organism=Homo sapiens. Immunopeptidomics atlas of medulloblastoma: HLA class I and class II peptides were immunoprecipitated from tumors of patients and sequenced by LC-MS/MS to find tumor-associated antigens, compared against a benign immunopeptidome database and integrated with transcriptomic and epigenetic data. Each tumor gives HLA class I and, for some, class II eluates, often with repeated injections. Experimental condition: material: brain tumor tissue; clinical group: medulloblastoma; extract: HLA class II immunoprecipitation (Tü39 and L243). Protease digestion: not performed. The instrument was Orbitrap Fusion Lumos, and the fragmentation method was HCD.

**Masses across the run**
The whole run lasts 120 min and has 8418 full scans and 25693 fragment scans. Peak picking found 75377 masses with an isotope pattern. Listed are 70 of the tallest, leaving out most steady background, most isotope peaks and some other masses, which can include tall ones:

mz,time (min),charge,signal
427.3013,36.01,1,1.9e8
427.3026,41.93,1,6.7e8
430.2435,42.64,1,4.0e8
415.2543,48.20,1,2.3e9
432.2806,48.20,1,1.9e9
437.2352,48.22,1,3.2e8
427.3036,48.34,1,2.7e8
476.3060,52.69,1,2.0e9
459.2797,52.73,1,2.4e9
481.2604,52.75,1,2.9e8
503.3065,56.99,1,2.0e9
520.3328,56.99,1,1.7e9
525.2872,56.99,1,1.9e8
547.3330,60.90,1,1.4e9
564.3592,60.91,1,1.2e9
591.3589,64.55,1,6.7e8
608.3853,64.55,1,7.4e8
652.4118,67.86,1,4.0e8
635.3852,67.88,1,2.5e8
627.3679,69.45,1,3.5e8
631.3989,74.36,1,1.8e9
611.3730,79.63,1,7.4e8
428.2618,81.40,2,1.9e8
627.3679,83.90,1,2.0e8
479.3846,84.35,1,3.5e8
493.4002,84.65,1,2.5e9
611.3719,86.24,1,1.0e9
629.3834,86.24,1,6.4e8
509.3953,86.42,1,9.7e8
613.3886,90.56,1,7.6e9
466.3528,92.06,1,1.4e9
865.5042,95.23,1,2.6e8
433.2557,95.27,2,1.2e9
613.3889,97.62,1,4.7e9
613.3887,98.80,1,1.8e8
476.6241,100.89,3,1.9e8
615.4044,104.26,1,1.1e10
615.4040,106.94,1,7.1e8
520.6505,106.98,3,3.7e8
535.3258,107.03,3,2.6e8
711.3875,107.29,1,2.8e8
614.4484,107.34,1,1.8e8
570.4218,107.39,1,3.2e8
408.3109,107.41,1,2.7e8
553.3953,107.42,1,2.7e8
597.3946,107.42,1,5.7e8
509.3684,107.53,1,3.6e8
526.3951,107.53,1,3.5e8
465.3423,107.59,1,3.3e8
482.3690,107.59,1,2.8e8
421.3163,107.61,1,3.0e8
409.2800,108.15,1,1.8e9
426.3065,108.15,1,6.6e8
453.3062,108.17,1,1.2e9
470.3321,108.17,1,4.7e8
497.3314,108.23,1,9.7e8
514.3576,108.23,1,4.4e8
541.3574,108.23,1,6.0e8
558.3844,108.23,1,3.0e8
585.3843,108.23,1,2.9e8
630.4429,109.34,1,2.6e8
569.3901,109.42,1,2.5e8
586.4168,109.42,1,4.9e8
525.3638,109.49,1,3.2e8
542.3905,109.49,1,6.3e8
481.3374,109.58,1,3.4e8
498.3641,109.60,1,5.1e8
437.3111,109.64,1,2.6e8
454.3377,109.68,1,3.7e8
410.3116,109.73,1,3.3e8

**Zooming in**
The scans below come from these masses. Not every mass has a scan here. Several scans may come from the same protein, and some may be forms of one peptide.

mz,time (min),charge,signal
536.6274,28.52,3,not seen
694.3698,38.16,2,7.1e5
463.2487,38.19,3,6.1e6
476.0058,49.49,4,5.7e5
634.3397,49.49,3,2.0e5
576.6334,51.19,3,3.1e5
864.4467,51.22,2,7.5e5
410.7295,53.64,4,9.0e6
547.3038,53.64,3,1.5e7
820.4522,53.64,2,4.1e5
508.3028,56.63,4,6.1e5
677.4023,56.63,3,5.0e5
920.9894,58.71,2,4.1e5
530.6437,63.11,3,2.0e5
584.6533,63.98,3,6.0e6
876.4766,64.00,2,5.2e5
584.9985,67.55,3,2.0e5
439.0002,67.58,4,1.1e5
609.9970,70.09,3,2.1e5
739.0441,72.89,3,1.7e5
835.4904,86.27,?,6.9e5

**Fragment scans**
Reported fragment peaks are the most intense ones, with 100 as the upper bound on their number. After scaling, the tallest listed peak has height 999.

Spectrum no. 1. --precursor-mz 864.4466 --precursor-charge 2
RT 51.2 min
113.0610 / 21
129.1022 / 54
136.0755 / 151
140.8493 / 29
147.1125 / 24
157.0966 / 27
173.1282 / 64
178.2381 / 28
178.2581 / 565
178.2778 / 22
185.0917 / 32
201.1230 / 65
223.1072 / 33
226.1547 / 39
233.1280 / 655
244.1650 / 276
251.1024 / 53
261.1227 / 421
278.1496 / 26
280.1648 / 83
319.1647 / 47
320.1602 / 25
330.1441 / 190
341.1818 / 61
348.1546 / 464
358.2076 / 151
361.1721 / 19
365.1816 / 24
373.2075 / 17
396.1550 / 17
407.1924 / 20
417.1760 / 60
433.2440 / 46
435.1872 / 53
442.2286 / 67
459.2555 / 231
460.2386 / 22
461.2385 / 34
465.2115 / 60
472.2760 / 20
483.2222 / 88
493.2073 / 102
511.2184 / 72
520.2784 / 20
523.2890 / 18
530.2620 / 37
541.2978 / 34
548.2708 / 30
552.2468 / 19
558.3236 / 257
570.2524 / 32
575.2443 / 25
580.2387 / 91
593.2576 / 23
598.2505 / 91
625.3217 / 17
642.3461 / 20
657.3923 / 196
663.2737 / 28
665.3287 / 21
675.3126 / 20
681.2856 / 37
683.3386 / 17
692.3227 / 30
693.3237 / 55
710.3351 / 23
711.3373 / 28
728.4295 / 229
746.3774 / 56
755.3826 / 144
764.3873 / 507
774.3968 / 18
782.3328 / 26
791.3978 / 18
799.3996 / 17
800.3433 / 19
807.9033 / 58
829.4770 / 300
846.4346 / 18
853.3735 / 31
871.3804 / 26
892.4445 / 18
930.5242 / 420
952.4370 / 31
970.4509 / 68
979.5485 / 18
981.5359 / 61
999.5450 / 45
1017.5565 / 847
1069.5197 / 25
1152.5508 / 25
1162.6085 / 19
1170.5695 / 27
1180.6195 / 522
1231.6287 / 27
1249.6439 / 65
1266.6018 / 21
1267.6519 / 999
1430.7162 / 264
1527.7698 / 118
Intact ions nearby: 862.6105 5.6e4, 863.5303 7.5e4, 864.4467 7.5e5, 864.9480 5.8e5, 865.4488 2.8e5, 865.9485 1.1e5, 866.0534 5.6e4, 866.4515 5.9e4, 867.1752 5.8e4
Peptide candidates:
- LSPYSYSTTAVVTNPK [confident]
Protein: Transthyretin (TTR, P02766)
Fragment assignments:
129.1022 y1-H2O
136.0755 immonium Y
147.1125 y1
157.0966 int(SP-CO)
173.1282 a2
185.0917 int(SP)
201.1230 b2
223.1072 int(YS-CO)
226.1547 y2-H2O
233.1280 int(PY-CO)
244.1650 y2
251.1024 int(YS)
261.1227 int(PY)
280.1648 b3-H2O
330.1441 int(SPY-H2O)
341.1818 y3-NH3
348.1546 int(SPY)
358.2076 y3
361.1721 int(STTA)
373.2075 int(TTAV)
433.2440 a4
435.1872 int(SPYS)
442.2286 y4-NH3
459.2555 y4
461.2385 b4
511.2184 int(PYSY)
520.2784 a5
530.2620 b5-H2O
541.2978 y5-NH3
548.2708 b5
558.3236 y5
598.2505 int(PYSYS)
625.3217 y12-H2O++
657.3923 y6
683.3386 a6
693.3237 b6-H2O
711.3373 b6
728.4295 y7
755.3826 y14-H2O++
764.3873 y14++
807.9033 y15++
829.4770 y8
930.5242 y9
999.5450 y10-H2O
1017.5565 y10
1152.5508 b11-H2O
1162.6085 y11-H2O
1170.5695 b11
1180.6195 y11
1249.6439 y12-H2O
1267.6519 y12
1430.7162 y13
1527.7698 y14

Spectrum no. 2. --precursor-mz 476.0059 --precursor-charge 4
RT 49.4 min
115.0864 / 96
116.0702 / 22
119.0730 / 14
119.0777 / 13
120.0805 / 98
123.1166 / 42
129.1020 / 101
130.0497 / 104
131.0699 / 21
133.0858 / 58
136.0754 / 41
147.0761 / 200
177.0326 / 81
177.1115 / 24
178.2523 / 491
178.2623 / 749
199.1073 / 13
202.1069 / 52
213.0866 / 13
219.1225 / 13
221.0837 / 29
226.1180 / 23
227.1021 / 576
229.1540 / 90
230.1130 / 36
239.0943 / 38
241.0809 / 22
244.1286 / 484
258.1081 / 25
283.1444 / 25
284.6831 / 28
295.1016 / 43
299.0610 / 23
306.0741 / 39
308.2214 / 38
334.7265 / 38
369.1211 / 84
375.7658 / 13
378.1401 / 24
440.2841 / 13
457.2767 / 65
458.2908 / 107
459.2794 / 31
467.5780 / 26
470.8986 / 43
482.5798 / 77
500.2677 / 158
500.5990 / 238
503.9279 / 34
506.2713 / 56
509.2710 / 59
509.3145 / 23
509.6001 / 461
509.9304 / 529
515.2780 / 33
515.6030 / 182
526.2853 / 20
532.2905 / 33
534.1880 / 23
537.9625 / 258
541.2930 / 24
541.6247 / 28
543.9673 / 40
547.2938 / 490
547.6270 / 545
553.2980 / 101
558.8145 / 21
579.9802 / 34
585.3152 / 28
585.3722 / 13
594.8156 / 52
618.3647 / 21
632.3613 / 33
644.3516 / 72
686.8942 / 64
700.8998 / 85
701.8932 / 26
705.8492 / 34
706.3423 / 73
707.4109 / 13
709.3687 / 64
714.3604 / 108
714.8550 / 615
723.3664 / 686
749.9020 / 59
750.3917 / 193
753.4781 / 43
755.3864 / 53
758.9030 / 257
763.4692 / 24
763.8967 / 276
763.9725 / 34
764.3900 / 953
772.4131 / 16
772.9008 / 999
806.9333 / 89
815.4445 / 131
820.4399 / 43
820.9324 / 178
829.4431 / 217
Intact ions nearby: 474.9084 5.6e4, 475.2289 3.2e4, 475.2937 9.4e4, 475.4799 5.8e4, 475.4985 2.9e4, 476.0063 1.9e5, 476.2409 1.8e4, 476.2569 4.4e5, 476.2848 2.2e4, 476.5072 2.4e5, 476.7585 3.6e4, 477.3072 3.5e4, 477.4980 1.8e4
Peptide candidates:
- QEHTYRVVRFEVIPQ [fairly confident]
Protein: Transmembrane 9 superfamily member 4 (TM9SF4, Q92544)
Fragment assignments:
120.0805 immonium F
130.0497 y1-NH3
136.0754 immonium Y
147.0761 y1
226.1180 y2-H2O
227.1021 y2-NH3
230.1130 a2
241.0809 b2-NH3
244.1286 y2
258.1081 b2
378.1401 b3-NH3
482.5798 b11+++
515.6030 b12+++
532.2905 int(VRFE)
553.2980 b13+++
714.3604 b11-H2O++
714.8550 b11-NH3++
723.3664 b11++
763.8967 b12-H2O++
764.3900 b12-NH3++
772.9008 b12++
820.4399 b13-H2O++
820.9324 b13-NH3++
829.4431 b13++

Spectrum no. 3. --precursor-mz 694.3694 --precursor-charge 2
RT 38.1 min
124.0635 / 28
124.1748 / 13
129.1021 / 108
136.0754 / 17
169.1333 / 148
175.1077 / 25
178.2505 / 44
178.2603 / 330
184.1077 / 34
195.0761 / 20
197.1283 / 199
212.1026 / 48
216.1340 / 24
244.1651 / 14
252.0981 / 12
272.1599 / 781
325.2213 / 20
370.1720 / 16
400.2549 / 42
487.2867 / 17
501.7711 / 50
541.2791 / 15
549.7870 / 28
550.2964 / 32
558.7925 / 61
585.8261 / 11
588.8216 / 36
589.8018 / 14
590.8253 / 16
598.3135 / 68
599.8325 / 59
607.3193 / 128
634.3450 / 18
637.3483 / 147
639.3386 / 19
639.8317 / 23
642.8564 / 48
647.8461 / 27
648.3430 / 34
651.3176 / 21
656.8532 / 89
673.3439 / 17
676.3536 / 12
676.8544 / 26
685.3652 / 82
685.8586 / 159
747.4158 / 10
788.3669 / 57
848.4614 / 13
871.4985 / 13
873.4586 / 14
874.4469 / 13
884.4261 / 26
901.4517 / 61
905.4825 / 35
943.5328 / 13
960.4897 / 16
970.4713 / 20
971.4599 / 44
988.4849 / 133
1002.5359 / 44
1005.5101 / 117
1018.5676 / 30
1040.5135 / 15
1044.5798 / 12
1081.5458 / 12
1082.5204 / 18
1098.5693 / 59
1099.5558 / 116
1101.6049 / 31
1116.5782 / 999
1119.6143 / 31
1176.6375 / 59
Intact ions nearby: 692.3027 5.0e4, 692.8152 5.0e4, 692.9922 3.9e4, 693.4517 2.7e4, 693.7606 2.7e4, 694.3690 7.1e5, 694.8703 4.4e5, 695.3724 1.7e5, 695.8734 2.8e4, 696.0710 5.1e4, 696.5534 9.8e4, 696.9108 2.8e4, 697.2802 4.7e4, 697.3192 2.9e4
Peptide candidates:
- NPGTFRDLSKPVG [confident]
Protein: Protein FAN (NSMAF, Q92636)
Fragment assignments:
169.1333 int(PV-CO)
175.1077 y2
184.1077 a2
195.0761 b2-NH3
197.1283 int(PV)
212.1026 b2
216.1340 int(SK)
252.0981 b3-NH3
272.1599 y3
325.2213 int(KPV)
370.1720 b4
400.2549 y4
487.2867 y5
549.7870 b10-H2O++
558.7925 b10++
588.8216 y11++
598.3135 b11-H2O++
607.3193 b11++
637.3483 y12++
647.8461 b12-H2O++
648.3430 b12-NH3++
656.8532 b12++
673.3439 b6
685.3652 prec-H2O++
685.8586 prec-NH3++
788.3669 b7
871.4985 y8
873.4586 a8
884.4261 b8-NH3
901.4517 b8
960.4897 a9
970.4713 b9-H2O
971.4599 b9-NH3
988.4849 b9
1018.5676 y9
1098.5693 b10-H2O
1099.5558 b10-NH3
1101.6049 y10-H2O
1116.5782 b10
1119.6143 y10
1176.6375 y11

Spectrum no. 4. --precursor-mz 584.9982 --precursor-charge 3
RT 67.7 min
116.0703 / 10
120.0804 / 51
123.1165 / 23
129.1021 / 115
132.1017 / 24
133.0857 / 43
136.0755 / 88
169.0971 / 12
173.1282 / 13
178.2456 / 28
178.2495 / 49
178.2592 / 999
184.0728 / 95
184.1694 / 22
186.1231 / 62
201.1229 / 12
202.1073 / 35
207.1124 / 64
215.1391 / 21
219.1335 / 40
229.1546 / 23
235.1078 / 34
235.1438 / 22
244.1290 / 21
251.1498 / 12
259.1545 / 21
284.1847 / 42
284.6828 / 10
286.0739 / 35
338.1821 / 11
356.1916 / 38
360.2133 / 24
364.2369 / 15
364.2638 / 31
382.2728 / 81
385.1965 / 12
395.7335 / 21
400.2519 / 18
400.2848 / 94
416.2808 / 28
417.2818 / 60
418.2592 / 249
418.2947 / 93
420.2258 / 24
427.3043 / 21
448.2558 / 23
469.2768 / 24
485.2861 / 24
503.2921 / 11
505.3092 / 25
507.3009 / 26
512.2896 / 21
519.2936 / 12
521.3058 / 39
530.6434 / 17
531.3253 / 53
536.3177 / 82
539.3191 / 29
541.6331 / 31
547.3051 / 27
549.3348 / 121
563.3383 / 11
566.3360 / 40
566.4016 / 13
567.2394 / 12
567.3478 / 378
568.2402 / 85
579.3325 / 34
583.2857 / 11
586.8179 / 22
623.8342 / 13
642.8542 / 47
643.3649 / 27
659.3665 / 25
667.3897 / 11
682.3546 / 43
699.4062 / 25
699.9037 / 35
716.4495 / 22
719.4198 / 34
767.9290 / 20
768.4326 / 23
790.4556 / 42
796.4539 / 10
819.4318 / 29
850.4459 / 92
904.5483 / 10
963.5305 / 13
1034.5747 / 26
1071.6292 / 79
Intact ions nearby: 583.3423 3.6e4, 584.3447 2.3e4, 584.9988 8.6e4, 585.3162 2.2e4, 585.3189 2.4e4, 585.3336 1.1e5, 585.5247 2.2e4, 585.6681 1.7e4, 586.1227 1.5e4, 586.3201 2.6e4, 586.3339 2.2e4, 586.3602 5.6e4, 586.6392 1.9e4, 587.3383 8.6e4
Peptide candidates:
- YAGKYVPAIAHLIHSL [confident]
Protein: Probable serine carboxypeptidase CPVL (CPVL, Q9H3G5)
Fragment assignments:
132.1017 y1
136.0755 immonium Y
201.1229 y2-H2O
207.1124 a2
219.1335 y2
235.1078 b2
235.1438 y4++
338.1821 y3-H2O
356.1916 y3
360.2133 y6++
364.2369 int(HLI)
395.7335 y7++
420.2258 b4
448.2558 int(GKYV)
469.2768 y4
530.6434 y15+++
536.3177 y10++
583.2857 b5
642.8542 b12++
667.3897 y12++
682.3546 b6
699.4062 b13++
699.9037 b13++ 13C
719.4198 y6
767.9290 b14++
768.4326 b14++ 13C
790.4556 y7
850.4459 b8
963.5305 b9
1034.5747 b10
1071.6292 y10

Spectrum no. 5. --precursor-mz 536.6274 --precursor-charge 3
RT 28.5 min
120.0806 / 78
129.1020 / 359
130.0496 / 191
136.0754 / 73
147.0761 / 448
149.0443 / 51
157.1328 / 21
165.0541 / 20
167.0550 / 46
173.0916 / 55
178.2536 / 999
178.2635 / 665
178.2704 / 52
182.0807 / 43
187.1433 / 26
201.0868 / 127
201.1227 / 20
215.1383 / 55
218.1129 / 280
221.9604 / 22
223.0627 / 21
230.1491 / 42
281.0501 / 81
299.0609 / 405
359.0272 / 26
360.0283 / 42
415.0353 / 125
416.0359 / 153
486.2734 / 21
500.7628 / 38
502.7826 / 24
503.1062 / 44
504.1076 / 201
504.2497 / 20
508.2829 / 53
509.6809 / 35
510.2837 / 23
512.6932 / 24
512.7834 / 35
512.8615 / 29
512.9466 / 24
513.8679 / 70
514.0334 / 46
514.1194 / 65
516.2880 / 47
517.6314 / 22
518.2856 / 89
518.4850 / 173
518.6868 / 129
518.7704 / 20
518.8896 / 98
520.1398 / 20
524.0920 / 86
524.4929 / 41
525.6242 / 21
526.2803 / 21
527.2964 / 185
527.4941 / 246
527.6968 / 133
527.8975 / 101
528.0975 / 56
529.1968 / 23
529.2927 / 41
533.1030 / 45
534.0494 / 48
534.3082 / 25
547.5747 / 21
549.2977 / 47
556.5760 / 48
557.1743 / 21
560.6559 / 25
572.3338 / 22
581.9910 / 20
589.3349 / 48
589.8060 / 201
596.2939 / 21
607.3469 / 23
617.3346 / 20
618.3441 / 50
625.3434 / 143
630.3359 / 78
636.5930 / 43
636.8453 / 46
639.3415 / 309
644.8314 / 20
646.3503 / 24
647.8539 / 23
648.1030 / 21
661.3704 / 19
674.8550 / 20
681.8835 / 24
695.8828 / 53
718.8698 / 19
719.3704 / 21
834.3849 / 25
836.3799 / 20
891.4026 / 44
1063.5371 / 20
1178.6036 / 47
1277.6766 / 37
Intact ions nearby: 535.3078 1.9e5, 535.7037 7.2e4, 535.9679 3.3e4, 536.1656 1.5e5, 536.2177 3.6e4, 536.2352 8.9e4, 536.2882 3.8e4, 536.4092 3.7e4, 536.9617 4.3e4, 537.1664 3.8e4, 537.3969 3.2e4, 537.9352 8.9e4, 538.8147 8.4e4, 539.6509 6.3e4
Peptide candidates:
- ITKVM[Oxidation]SKSSAEVIAQ [confident]
Protein: Dihydropyrimidinase-related protein 2 (DPYSL2, Q16555)
Fragment assignments:
130.0496 y1-NH3
147.0761 y1
187.1433 a2
201.0868 y2-NH3
215.1383 b2
218.1129 y2
589.3349 b5
589.8060 b11++
639.3415 b12++
695.8828 b13++
1178.6036 b11
1277.6766 b12

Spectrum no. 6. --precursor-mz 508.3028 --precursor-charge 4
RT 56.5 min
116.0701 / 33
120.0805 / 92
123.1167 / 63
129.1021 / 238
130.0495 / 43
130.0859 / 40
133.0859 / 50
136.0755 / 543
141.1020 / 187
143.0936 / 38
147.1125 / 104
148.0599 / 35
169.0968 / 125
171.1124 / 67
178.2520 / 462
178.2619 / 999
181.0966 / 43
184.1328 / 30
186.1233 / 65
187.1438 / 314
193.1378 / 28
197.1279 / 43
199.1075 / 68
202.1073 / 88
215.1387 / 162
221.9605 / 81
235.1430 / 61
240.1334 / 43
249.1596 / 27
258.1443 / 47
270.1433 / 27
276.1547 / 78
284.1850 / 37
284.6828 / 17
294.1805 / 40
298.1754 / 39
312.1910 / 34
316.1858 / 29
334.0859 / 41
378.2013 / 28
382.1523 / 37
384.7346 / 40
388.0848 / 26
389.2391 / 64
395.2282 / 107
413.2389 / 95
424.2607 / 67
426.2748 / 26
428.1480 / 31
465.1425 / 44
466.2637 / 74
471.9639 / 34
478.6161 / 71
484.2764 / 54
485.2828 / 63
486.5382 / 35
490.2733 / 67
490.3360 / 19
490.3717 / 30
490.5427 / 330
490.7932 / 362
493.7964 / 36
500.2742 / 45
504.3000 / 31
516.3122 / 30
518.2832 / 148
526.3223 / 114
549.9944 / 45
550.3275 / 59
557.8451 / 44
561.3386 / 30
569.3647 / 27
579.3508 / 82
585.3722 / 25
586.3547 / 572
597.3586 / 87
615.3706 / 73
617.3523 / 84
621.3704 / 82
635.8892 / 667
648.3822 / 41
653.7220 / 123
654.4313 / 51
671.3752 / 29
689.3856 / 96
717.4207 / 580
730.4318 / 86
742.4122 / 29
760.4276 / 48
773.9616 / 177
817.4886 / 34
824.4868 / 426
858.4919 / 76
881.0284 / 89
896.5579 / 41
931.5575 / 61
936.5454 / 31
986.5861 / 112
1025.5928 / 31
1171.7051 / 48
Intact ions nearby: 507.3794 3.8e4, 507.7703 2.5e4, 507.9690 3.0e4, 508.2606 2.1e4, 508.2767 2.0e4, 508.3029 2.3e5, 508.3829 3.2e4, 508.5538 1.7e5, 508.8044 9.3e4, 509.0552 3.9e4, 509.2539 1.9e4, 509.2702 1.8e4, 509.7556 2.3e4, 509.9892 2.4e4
Peptide candidates:
- APTLTLYVGKKQLVEIEK [confident]
Protein: Haptoglobin (HP, P00738) (or a close relative)
Fragment assignments:
129.1021 y1-H2O
130.0859 y1-NH3
136.0755 immonium Y
141.1020 a2
147.1125 y1
169.0968 b2
171.1124 int(PT-CO)
181.0966 int(PT-H2O)
186.1233 int(GK)
187.1438 int(TL-CO)
197.1279 int(TL-H2O)
199.1075 int(PT)
215.1387 int(TL)
258.1443 y2-H2O
270.1433 b3
276.1547 y2
294.1805 int(PTL-H2O)
298.1754 int(TLT-H2O)
312.1910 int(PTL)
316.1858 int(TLT)
378.2013 int(TLY)
389.2391 y3
413.2389 int(PTLT)
424.2607 y11+++
466.2637 b5-H2O
478.6161 y12+++
484.2764 b5
485.2828 y8-NH3++
490.5427 y17++++
490.7932 y17++++ 13C
493.7964 y8++
500.2742 y4-H2O
516.3122 y13+++
518.2832 y4
526.3223 int(PTLTL)
549.9944 y14+++
550.3275 y14+++ 13C
557.8451 y9++
569.3647 a6
579.3508 b6-H2O
586.3547 y10++
597.3586 b6
617.3523 y5
621.3704 y16+++
635.8892 y11++
653.7220 y17+++
689.3856 int(PTLTLY)
717.4207 y12++
730.4318 y6
742.4122 b7-H2O
760.4276 b7
773.9616 y13++
824.4868 y14++
858.4919 y7
881.0284 y15++
931.5575 y16++
986.5861 y8
1171.7051 y10

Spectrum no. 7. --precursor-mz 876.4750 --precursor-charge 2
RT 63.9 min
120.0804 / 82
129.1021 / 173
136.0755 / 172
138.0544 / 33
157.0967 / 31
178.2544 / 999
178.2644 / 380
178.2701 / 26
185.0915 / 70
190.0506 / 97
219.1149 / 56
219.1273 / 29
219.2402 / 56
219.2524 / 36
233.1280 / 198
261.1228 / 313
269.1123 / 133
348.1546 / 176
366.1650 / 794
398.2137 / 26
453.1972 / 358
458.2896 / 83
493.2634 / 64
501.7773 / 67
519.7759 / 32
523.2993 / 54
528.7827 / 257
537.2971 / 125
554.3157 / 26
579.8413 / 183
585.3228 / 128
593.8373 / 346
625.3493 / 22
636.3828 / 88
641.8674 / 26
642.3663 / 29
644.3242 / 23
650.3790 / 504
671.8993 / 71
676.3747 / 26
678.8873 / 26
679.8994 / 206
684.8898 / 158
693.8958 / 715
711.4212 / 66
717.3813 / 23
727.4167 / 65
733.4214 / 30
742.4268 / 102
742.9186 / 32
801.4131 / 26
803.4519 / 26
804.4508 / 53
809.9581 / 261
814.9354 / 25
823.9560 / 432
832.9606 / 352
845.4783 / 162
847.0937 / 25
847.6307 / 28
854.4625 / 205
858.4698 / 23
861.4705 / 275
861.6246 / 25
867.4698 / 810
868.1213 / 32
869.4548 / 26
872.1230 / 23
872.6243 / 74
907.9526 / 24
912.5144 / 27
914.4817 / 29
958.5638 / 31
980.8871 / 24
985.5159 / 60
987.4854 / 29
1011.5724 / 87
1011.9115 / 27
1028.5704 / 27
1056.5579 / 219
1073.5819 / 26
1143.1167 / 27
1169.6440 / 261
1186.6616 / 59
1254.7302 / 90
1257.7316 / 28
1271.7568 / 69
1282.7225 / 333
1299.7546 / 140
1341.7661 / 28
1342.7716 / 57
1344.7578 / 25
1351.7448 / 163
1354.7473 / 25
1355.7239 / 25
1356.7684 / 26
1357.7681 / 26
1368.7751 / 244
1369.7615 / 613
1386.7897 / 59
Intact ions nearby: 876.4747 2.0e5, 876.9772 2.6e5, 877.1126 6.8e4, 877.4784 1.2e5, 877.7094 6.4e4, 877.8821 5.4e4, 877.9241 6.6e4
Peptide candidates:
- SGPRRYTIAALLSPYS [confident]
Protein: Transthyretin (TTR, P02766)
Fragment assignments:
136.0755 immonium Y
157.0967 int(SP-CO)
185.0915 int(SP)
233.1280 int(PY-CO)
261.1228 int(PY)
269.1123 y2
348.1546 y3-H2O
366.1650 y3
398.2137 b4
453.1972 y4
493.2634 b9-NH3++
501.7773 b9++
528.7827 b10-NH3++
537.2971 b10++
554.3157 b5
585.3228 b11-NH3++
593.8373 b11++
641.8674 b12-NH3++
642.3663 b12-NH3++ 13C
650.3790 b12++
684.8898 b13-H2O++
693.8958 b13++
717.3813 b6
733.4214 b14-H2O++
742.4268 b14++
804.4508 y14++
823.9560 b15++
832.9606 y15++
867.4698 prec-H2O++
914.4817 b8-NH3
985.5159 b9-NH3
1056.5579 b10-NH3
1073.5819 b10
1169.6440 b11-NH3
1186.6616 b11
1271.7568 a12
1282.7225 b12-NH3
1299.7546 b12
1354.7473 y12
1368.7751 b13-H2O
1369.7615 b13-NH3
1386.7897 b13

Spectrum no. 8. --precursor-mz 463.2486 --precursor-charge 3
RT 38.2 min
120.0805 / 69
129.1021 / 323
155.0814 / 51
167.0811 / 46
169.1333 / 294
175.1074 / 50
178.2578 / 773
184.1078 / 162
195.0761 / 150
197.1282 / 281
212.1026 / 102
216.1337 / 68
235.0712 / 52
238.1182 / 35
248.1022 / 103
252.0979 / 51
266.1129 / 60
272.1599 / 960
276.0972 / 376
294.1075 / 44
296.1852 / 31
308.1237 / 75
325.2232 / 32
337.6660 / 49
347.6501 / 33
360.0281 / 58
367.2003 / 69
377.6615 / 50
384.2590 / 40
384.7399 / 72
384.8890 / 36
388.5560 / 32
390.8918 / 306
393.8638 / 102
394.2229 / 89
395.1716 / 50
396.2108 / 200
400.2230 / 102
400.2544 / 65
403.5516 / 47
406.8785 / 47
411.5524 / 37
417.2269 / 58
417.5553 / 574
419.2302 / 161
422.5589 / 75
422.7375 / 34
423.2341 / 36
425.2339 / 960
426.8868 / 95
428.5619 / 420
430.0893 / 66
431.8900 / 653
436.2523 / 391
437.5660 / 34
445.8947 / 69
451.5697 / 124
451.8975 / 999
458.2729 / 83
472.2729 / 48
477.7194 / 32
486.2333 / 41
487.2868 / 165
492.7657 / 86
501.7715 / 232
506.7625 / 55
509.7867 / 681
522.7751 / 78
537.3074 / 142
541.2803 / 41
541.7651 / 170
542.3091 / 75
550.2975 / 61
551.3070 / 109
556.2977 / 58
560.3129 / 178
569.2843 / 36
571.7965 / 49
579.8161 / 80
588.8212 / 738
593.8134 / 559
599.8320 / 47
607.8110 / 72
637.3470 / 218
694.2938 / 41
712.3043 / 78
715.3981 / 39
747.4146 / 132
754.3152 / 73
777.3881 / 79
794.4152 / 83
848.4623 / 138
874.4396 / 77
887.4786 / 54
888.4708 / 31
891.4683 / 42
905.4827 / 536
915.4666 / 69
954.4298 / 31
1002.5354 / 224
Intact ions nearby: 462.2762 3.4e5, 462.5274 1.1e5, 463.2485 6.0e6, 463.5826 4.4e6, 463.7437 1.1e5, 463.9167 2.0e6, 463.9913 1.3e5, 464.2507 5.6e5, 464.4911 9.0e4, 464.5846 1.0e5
The same neutral mass as scan 3, in a different charge state and at about the same time. Recurring here: scan 3's b2, y2, y3, y4, y5, y11++ and y12++.
Peptide candidates:
- NPGTFRDLSKPVG [confident]
Protein: Protein FAN (NSMAF, Q92636)
Fragment assignments:
120.0805 immonium F
175.1074 y2
184.1078 a2
195.0761 b2-NH3
212.1026 b2
252.0979 b3-NH3
272.1599 y3
325.2232 int(KPV)
400.2544 y4
425.2339 y12+++
436.2523 y8++
486.2333 b9-NH3++
487.2868 y5
509.7867 y9++
551.3070 y10-H2O++
560.3129 y10++
579.8161 y11-H2O++
588.8212 y11++
637.3470 y12++
715.3981 y7

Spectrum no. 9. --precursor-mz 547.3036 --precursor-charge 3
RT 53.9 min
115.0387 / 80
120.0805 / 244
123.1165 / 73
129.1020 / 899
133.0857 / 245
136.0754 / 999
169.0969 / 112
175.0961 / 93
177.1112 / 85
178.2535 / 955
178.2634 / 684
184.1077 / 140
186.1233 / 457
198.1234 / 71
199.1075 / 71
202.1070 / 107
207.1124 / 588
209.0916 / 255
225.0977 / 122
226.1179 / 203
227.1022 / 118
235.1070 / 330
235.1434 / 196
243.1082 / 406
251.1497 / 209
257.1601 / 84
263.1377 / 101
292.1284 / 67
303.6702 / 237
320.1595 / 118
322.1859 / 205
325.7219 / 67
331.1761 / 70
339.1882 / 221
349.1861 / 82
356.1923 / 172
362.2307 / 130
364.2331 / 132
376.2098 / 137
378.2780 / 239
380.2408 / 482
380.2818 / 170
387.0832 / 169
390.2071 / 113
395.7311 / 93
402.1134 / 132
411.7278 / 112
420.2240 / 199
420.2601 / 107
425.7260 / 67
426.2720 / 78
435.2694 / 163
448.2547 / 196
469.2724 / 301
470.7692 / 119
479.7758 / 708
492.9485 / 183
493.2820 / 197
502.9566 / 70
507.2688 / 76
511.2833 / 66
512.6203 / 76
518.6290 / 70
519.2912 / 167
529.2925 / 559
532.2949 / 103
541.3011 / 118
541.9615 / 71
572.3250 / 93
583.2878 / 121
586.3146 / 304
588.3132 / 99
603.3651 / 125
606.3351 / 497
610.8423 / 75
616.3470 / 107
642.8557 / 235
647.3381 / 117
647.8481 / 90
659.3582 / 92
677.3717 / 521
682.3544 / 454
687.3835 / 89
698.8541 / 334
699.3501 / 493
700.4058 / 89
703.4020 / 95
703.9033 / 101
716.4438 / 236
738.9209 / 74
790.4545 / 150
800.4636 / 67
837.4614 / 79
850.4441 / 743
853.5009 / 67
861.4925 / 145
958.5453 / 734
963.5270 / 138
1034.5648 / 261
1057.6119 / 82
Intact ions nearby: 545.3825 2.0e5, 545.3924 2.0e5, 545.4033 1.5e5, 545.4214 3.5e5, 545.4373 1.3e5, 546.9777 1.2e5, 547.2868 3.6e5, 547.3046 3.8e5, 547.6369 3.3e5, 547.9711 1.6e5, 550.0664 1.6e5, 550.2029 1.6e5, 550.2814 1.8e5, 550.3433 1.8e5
Relative to scan 4, this peptide measures about 113.08 Da lighter. Shared peaks include that scan's b2, b4, b5, b6, b8, b9, b10 and b12++. Shifted by that mass, divided by the ion's charge: that scan's y3 to 243.1082 (y2 here), y4 to 356.1923 (y3 here), y6 to 606.3351 (y5 here), y6++ to 303.6702 (y5++ here), y7 to 677.3717 (y6 here).
Peptide candidates:
- YAGKYVPAIAHLIHS [confident]
Protein: Probable serine carboxypeptidase CPVL (CPVL, Q9H3G5)
Fragment assignments:
136.0754 immonium Y
169.0969 int(PA)
186.1233 int(GK)
207.1124 a2
225.0977 y2-H2O
235.1070 b2
235.1434 y4++
243.1082 y2
251.1497 int(HL)
257.1601 int(AGK)
263.1377 int(YV)
292.1284 b3
303.6702 y5++
322.1859 int(IAH)
339.1882 y6++
349.1861 int(GKY)
356.1923 y3
364.2331 int(HLI)
390.2071 b7++
395.7311 y7++
420.2240 b4
425.7260 b8++
435.2694 int(IAHL)
448.2547 int(GKYV)
469.2724 y4
470.7692 y9-H2O++
479.7758 y9++
492.9485 y14+++
493.2820 y14+++ 13C
541.3011 prec-H2O+++
583.2878 b5
586.3146 b11++
606.3351 y5
610.8423 y11++
642.8557 b12++
659.3582 y6-H2O
677.3717 y6
682.3544 b6
703.4020 y13++
703.9033 y13++ 13C
738.9209 y14++
790.4545 y7
850.4441 b8
861.4925 y8
958.5453 y9
963.5270 b9
1034.5648 b10
1057.6119 y10

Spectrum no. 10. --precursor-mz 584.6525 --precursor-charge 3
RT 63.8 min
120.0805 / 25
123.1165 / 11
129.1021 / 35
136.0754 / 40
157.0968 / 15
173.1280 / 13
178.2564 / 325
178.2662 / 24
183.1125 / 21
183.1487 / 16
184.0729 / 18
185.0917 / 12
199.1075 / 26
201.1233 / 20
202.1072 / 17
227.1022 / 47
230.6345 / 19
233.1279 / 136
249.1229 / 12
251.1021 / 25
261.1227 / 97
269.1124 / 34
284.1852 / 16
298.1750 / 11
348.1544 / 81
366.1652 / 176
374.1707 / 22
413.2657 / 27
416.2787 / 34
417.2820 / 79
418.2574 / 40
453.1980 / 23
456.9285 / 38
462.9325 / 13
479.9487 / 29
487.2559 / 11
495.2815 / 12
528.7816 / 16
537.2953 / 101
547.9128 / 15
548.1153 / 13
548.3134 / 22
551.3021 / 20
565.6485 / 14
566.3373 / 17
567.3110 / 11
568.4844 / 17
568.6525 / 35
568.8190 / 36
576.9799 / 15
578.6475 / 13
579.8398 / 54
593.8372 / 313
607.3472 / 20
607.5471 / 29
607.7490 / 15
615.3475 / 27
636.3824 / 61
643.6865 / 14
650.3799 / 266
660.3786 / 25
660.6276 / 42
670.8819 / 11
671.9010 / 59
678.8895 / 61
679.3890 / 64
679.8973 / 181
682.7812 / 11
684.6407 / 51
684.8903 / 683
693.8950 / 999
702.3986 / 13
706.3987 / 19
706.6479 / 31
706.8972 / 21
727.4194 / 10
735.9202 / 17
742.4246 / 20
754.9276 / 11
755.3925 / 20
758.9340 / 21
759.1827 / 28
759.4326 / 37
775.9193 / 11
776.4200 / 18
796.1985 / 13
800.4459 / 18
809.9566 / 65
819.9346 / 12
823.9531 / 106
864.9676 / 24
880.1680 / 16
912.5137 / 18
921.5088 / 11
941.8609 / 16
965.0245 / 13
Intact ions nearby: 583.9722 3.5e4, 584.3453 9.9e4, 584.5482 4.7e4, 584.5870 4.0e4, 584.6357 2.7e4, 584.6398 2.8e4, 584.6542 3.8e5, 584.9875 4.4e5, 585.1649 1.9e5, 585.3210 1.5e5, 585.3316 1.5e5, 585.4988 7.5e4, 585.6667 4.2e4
The same neutral mass as scan 7, in a different charge state and at about the same time. Recurring here: scan 7's b11++, b12++, b13++, b14++, b15++, y2, y3 and y4.
Peptide candidates:
- SGPRRYTIAALLSPYS [fairly confident]
Protein: Transthyretin (TTR, P02766)
Fragment assignments:
136.0754 immonium Y
157.0968 int(SP-CO)
173.1280 int(LS-CO)
183.1125 int(LS-H2O)
185.0917 int(SP)
201.1233 int(LS)
233.1279 int(PY-CO)
251.1021 y2-H2O
261.1227 int(PY)
269.1124 y2
298.1750 int(LSP)
348.1544 y3-H2O
366.1652 y3
453.1980 y4
528.7816 b10-NH3++
537.2953 b10++
578.6475 prec-H2O+++
593.8372 b11++
650.3799 b12++
684.8903 b13-H2O++
693.8950 b13++
742.4246 b14++
823.9531 b15++

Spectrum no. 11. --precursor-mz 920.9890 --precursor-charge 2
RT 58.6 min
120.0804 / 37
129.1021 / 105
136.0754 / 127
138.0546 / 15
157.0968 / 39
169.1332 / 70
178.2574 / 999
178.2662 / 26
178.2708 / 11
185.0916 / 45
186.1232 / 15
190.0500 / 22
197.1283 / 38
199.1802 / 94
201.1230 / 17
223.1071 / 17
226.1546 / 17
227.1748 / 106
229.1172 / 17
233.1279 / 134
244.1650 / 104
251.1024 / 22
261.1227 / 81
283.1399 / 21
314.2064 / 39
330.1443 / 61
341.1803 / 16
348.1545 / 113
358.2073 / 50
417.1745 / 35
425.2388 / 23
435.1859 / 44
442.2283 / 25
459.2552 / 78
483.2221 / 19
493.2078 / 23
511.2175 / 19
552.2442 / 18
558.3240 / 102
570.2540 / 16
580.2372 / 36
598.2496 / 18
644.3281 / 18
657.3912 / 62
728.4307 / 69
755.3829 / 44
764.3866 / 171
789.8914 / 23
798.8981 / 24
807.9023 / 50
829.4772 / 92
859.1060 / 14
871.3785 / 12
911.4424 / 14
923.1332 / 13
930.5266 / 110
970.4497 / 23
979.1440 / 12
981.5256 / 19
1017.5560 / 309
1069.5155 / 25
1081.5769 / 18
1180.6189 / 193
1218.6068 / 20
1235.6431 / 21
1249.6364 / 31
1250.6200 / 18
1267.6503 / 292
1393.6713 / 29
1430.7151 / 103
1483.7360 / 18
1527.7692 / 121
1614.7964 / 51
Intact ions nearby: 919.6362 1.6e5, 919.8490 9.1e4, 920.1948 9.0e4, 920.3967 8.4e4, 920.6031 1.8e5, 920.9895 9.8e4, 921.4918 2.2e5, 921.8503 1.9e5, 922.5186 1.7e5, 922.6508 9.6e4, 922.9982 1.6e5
Compared with scan 1, the neutral mass is about 113.08 Da heavier. Shared peaks include scan 1's y9, y10, y11, y12, y13, y14, y14++ and y15++. Moved by the same mass: scan 1's b2 to 314.2064 (b3 here).
Peptide candidates:
- LLSPYSYSTTAVVTNPK [confident]
Protein: Transthyretin (TTR, P02766)
Fragment assignments:
129.1021 y1-H2O
136.0754 immonium Y
157.0968 int(SP-CO)
185.0916 int(SP)
199.1802 a2
201.1230 int(LS)
223.1071 int(YS-CO)
226.1546 y2-H2O
227.1748 b2
233.1279 int(PY-CO)
244.1650 y2
251.1024 int(YS)
261.1227 int(PY)
314.2064 b3
330.1443 int(SPY-H2O)
341.1803 y3-NH3
348.1545 int(SPY)
358.2073 y3
435.1859 int(SPYS)
442.2283 y4-NH3
459.2552 y4
511.2175 int(PYSY)
558.3240 y5
598.2496 int(PYSYS)
657.3912 y6
728.4307 y7
755.3829 y14-H2O++
764.3866 y14++
798.8981 y15-H2O++
807.9023 y15++
829.4772 y8
911.4424 b8
930.5266 y9
1017.5560 y10
1180.6189 y11
1249.6364 y12-H2O
1250.6200 y12-NH3
1267.6503 y12
1430.7151 y13
1527.7692 y14
1614.7964 y15

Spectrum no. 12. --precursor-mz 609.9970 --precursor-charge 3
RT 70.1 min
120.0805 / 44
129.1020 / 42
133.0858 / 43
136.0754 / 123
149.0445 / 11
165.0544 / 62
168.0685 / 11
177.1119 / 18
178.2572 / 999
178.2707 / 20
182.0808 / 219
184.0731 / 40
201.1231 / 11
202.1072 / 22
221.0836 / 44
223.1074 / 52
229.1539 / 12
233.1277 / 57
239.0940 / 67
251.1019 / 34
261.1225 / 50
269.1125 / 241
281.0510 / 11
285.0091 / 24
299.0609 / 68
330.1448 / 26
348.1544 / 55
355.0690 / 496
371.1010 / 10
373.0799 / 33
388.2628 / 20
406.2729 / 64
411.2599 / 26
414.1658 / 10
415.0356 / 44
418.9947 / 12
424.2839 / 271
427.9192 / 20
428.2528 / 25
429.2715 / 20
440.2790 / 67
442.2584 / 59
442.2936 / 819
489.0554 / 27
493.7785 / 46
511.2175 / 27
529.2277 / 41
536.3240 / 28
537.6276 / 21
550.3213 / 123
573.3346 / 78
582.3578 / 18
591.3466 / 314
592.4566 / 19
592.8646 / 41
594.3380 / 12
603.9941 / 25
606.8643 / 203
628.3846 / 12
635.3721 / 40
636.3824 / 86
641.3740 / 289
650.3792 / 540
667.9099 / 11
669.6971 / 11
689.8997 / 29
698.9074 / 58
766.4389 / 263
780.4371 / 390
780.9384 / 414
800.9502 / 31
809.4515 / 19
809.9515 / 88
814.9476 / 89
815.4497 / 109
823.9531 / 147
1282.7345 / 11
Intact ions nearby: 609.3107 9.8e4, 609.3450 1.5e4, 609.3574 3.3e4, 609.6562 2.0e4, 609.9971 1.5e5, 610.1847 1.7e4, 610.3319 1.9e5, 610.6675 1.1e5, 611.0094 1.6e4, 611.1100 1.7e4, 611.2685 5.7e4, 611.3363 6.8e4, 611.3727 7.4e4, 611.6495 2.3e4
Peptide candidates:
- GPRRYTIAALLSPYSY [fairly confident]
Protein: Transthyretin (TTR, P02766)
Fragment assignments:
136.0754 immonium Y
182.0808 y1
251.1019 y2-H2O
269.1125 y2
330.1448 int(SPY-H2O)
348.1544 int(SPY)
411.2599 int(LLSP)
414.1658 y3-H2O
493.7785 b9++
511.2175 y4-H2O
529.2277 y4
550.3213 b10++
603.9941 prec-H2O+++
606.8643 b11++
641.3740 b12-H2O++
650.3792 b12++
689.8997 b13-H2O++
698.9074 b13++
780.4371 b14++
780.9384 b14++ 13C
814.9476 b15-H2O++
815.4497 b15-H2O++ 13C
823.9531 b15++
1282.7345 b12-NH3

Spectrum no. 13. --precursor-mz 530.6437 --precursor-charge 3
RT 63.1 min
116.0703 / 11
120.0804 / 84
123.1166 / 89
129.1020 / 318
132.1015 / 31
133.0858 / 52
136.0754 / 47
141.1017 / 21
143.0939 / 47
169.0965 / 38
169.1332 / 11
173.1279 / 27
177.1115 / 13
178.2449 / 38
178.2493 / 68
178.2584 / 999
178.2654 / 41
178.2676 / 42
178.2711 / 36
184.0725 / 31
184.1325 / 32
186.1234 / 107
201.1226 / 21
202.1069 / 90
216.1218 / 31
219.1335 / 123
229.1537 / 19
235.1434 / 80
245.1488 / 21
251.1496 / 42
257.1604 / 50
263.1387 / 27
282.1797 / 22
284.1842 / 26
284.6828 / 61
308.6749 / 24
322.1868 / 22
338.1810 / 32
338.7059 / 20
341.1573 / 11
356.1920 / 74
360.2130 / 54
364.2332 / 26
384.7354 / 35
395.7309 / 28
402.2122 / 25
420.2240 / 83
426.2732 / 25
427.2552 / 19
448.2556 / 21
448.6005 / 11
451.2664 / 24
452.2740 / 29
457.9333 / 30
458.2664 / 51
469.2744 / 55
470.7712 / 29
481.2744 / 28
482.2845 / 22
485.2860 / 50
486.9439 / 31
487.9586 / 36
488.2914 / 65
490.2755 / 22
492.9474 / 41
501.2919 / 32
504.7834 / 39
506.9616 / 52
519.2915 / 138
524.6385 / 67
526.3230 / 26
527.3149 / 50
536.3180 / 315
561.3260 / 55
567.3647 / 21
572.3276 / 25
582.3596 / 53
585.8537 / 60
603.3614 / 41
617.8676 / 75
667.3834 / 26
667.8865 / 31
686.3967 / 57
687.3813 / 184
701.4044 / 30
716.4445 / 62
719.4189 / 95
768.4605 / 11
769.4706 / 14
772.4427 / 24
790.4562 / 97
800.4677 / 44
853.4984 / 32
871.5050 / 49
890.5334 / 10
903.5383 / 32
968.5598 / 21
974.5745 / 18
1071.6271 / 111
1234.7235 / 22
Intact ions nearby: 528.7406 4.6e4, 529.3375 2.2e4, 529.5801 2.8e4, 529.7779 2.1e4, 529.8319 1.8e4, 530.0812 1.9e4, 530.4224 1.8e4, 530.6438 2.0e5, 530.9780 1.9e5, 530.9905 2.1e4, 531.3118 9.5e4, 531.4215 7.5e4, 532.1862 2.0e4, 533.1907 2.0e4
Relative to scan 4, this peptide measures about 163.06 Da lighter. The peaks in common include scan 4's y4++, y6, y6++, y7, y7++, y10, y10++ and y12++. Moved by the same mass: scan 4's b4 to 257.1604 (b3 here), b5 to 420.2240 (b4 here), b6 to 519.2915 (b5 here), b8 to 687.3813 (b7 here), b9 to 800.4677 (b8 here).
Peptide candidates:
- AGKYVPAIAHLIHSL [confident]
Protein: Probable serine carboxypeptidase CPVL (CPVL, Q9H3G5)
Fragment assignments:
120.0804 b3-H2O++
132.1015 y1
136.0754 immonium Y
141.1017 int(PA-CO)
169.0965 int(PA)
186.1234 int(GK)
201.1226 y2-H2O
219.1335 y2
235.1434 y4++
251.1496 int(HL)
257.1604 b3
263.1387 int(YV)
282.1797 int(PAI)
308.6749 b6++
322.1868 int(IAH)
338.1810 y3-H2O
356.1920 y3
360.2130 y6++
364.2332 int(HLI)
395.7309 y7++
402.2122 b4-H2O
420.2240 b4
448.2556 int(GKYV)
451.2664 y4-H2O
452.2740 y8++
469.2744 y4
487.9586 y13+++
490.2755 int(PAIAH)
501.2919 int(HLIH)
504.7834 b10++
506.9616 y14+++
519.2915 b5
524.6385 prec-H2O+++
527.3149 y10-H2O++
536.3180 y10++
561.3260 b11++
582.3596 y5
585.8537 y11++
603.3614 int(PAIAHL)
617.8676 b12++
667.3834 y12++
667.8865 y12++ 13C
686.3967 b13++
687.3813 b7
701.4044 y6-H2O
719.4189 y6
772.4427 y7-H2O
790.4562 y7
800.4677 b8
853.4984 b9-H2O
871.5050 b9
903.5383 y8
974.5745 y9
1071.6271 y10
1234.7235 b12

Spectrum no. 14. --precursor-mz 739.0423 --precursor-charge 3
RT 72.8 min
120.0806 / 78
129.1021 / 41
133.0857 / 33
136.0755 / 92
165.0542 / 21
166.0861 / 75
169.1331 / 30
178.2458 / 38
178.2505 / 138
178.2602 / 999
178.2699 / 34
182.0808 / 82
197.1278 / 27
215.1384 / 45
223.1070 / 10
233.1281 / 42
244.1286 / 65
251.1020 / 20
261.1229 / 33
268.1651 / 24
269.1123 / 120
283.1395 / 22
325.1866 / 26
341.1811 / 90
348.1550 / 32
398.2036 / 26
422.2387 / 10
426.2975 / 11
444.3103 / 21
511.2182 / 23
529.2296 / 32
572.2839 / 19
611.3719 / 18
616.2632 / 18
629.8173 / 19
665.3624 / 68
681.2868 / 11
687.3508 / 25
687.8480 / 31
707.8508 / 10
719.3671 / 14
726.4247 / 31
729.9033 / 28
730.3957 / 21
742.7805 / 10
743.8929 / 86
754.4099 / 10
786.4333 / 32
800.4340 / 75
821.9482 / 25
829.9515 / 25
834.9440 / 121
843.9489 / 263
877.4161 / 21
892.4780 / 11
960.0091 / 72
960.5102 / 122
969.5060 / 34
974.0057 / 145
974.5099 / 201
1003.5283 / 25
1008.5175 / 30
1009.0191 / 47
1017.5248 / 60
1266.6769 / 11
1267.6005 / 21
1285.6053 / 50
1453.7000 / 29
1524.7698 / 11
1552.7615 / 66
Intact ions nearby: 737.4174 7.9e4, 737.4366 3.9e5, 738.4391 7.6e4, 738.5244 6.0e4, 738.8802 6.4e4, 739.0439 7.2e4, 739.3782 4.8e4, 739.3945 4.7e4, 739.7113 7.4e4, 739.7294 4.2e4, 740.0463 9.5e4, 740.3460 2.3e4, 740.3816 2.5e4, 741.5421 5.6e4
Relative to scan 12, this peptide measures about 387.14 Da heavier. Recurring here: that scan's y1, y2 and y4. Shifted by that mass, divided by the ion's charge: that scan's b9++ to 687.3508 (b13++ here), b10++ to 743.8929 (b14++ here), b11++ to 800.4340 (b15++ here), b12++ to 843.9489 (b16++ here), b13++ to 892.4780 (b17++ here).
Peptide candidates:
- ANDSGPRRYTIAALLSPYSY [fairly confident]
Protein: Transthyretin (TTR, P02766)
Fragment assignments:
136.0755 immonium Y
182.0808 y1
251.1020 y2-H2O
269.1123 y2
348.1550 int(SPY)
511.2182 y4-H2O
529.2296 y4
616.2632 y5
687.3508 b13++
687.8480 b13++ 13C
743.8929 b14++
800.4340 b15++
834.9440 b16-H2O++
843.9489 b16++
892.4780 b17++
974.0057 b18++
974.5099 b18++ 13C
1008.5175 b19-H2O++
1009.0191 b19-NH3++
1017.5248 b19++

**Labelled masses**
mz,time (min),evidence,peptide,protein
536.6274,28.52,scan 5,ITKVM[Oxidation]SKSSAEVIAQ,DPYSL2
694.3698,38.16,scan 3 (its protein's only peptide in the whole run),NPGTFRDLSKPVG,NSMAF (rests on one peptide)
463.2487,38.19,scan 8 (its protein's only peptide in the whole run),NPGTFRDLSKPVG,NSMAF (rests on one peptide)
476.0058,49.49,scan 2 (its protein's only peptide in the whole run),QEHTYRVVRFEVIPQ,TM9SF4 (rests on one peptide)
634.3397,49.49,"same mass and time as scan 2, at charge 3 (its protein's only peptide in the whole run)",QEHTYRVVRFEVIPQ,TM9SF4 (rests on one peptide)
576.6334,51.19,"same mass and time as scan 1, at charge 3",LSPYSYSTTAVVTNPK,TTR
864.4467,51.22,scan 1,LSPYSYSTTAVVTNPK,TTR
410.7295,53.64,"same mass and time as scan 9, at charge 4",YAGKYVPAIAHLIHS,CPVL
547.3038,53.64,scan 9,YAGKYVPAIAHLIHS,CPVL
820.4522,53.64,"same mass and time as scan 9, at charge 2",YAGKYVPAIAHLIHS,CPVL
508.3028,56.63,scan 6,APTLTLYVGKKQLVEIEK,HP (or a close relative)
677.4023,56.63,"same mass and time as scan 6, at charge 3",APTLTLYVGKKQLVEIEK,HP (or a close relative)
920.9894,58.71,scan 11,LLSPYSYSTTAVVTNPK,TTR
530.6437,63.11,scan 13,AGKYVPAIAHLIHSL,CPVL
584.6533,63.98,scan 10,SGPRRYTIAALLSPYS,TTR
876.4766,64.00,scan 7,SGPRRYTIAALLSPYS,TTR
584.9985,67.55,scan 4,YAGKYVPAIAHLIHSL,CPVL
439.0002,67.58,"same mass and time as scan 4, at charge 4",YAGKYVPAIAHLIHSL,CPVL
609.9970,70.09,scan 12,GPRRYTIAALLSPYSY,TTR
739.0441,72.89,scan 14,ANDSGPRRYTIAALLSPYSY,TTR
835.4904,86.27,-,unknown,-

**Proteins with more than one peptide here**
- Scans 1, 7, 10, 11, 12 and 14: 5 peptides of Transthyretin (TTR, P02766). These scans cover residues 117-146 of its 147 residues.
- Scans 4, 9 and 13: 3 peptides of Probable serine carboxypeptidase CPVL (CPVL, Q9H3G5). These scans cover residues 205-220 of its 476 residues.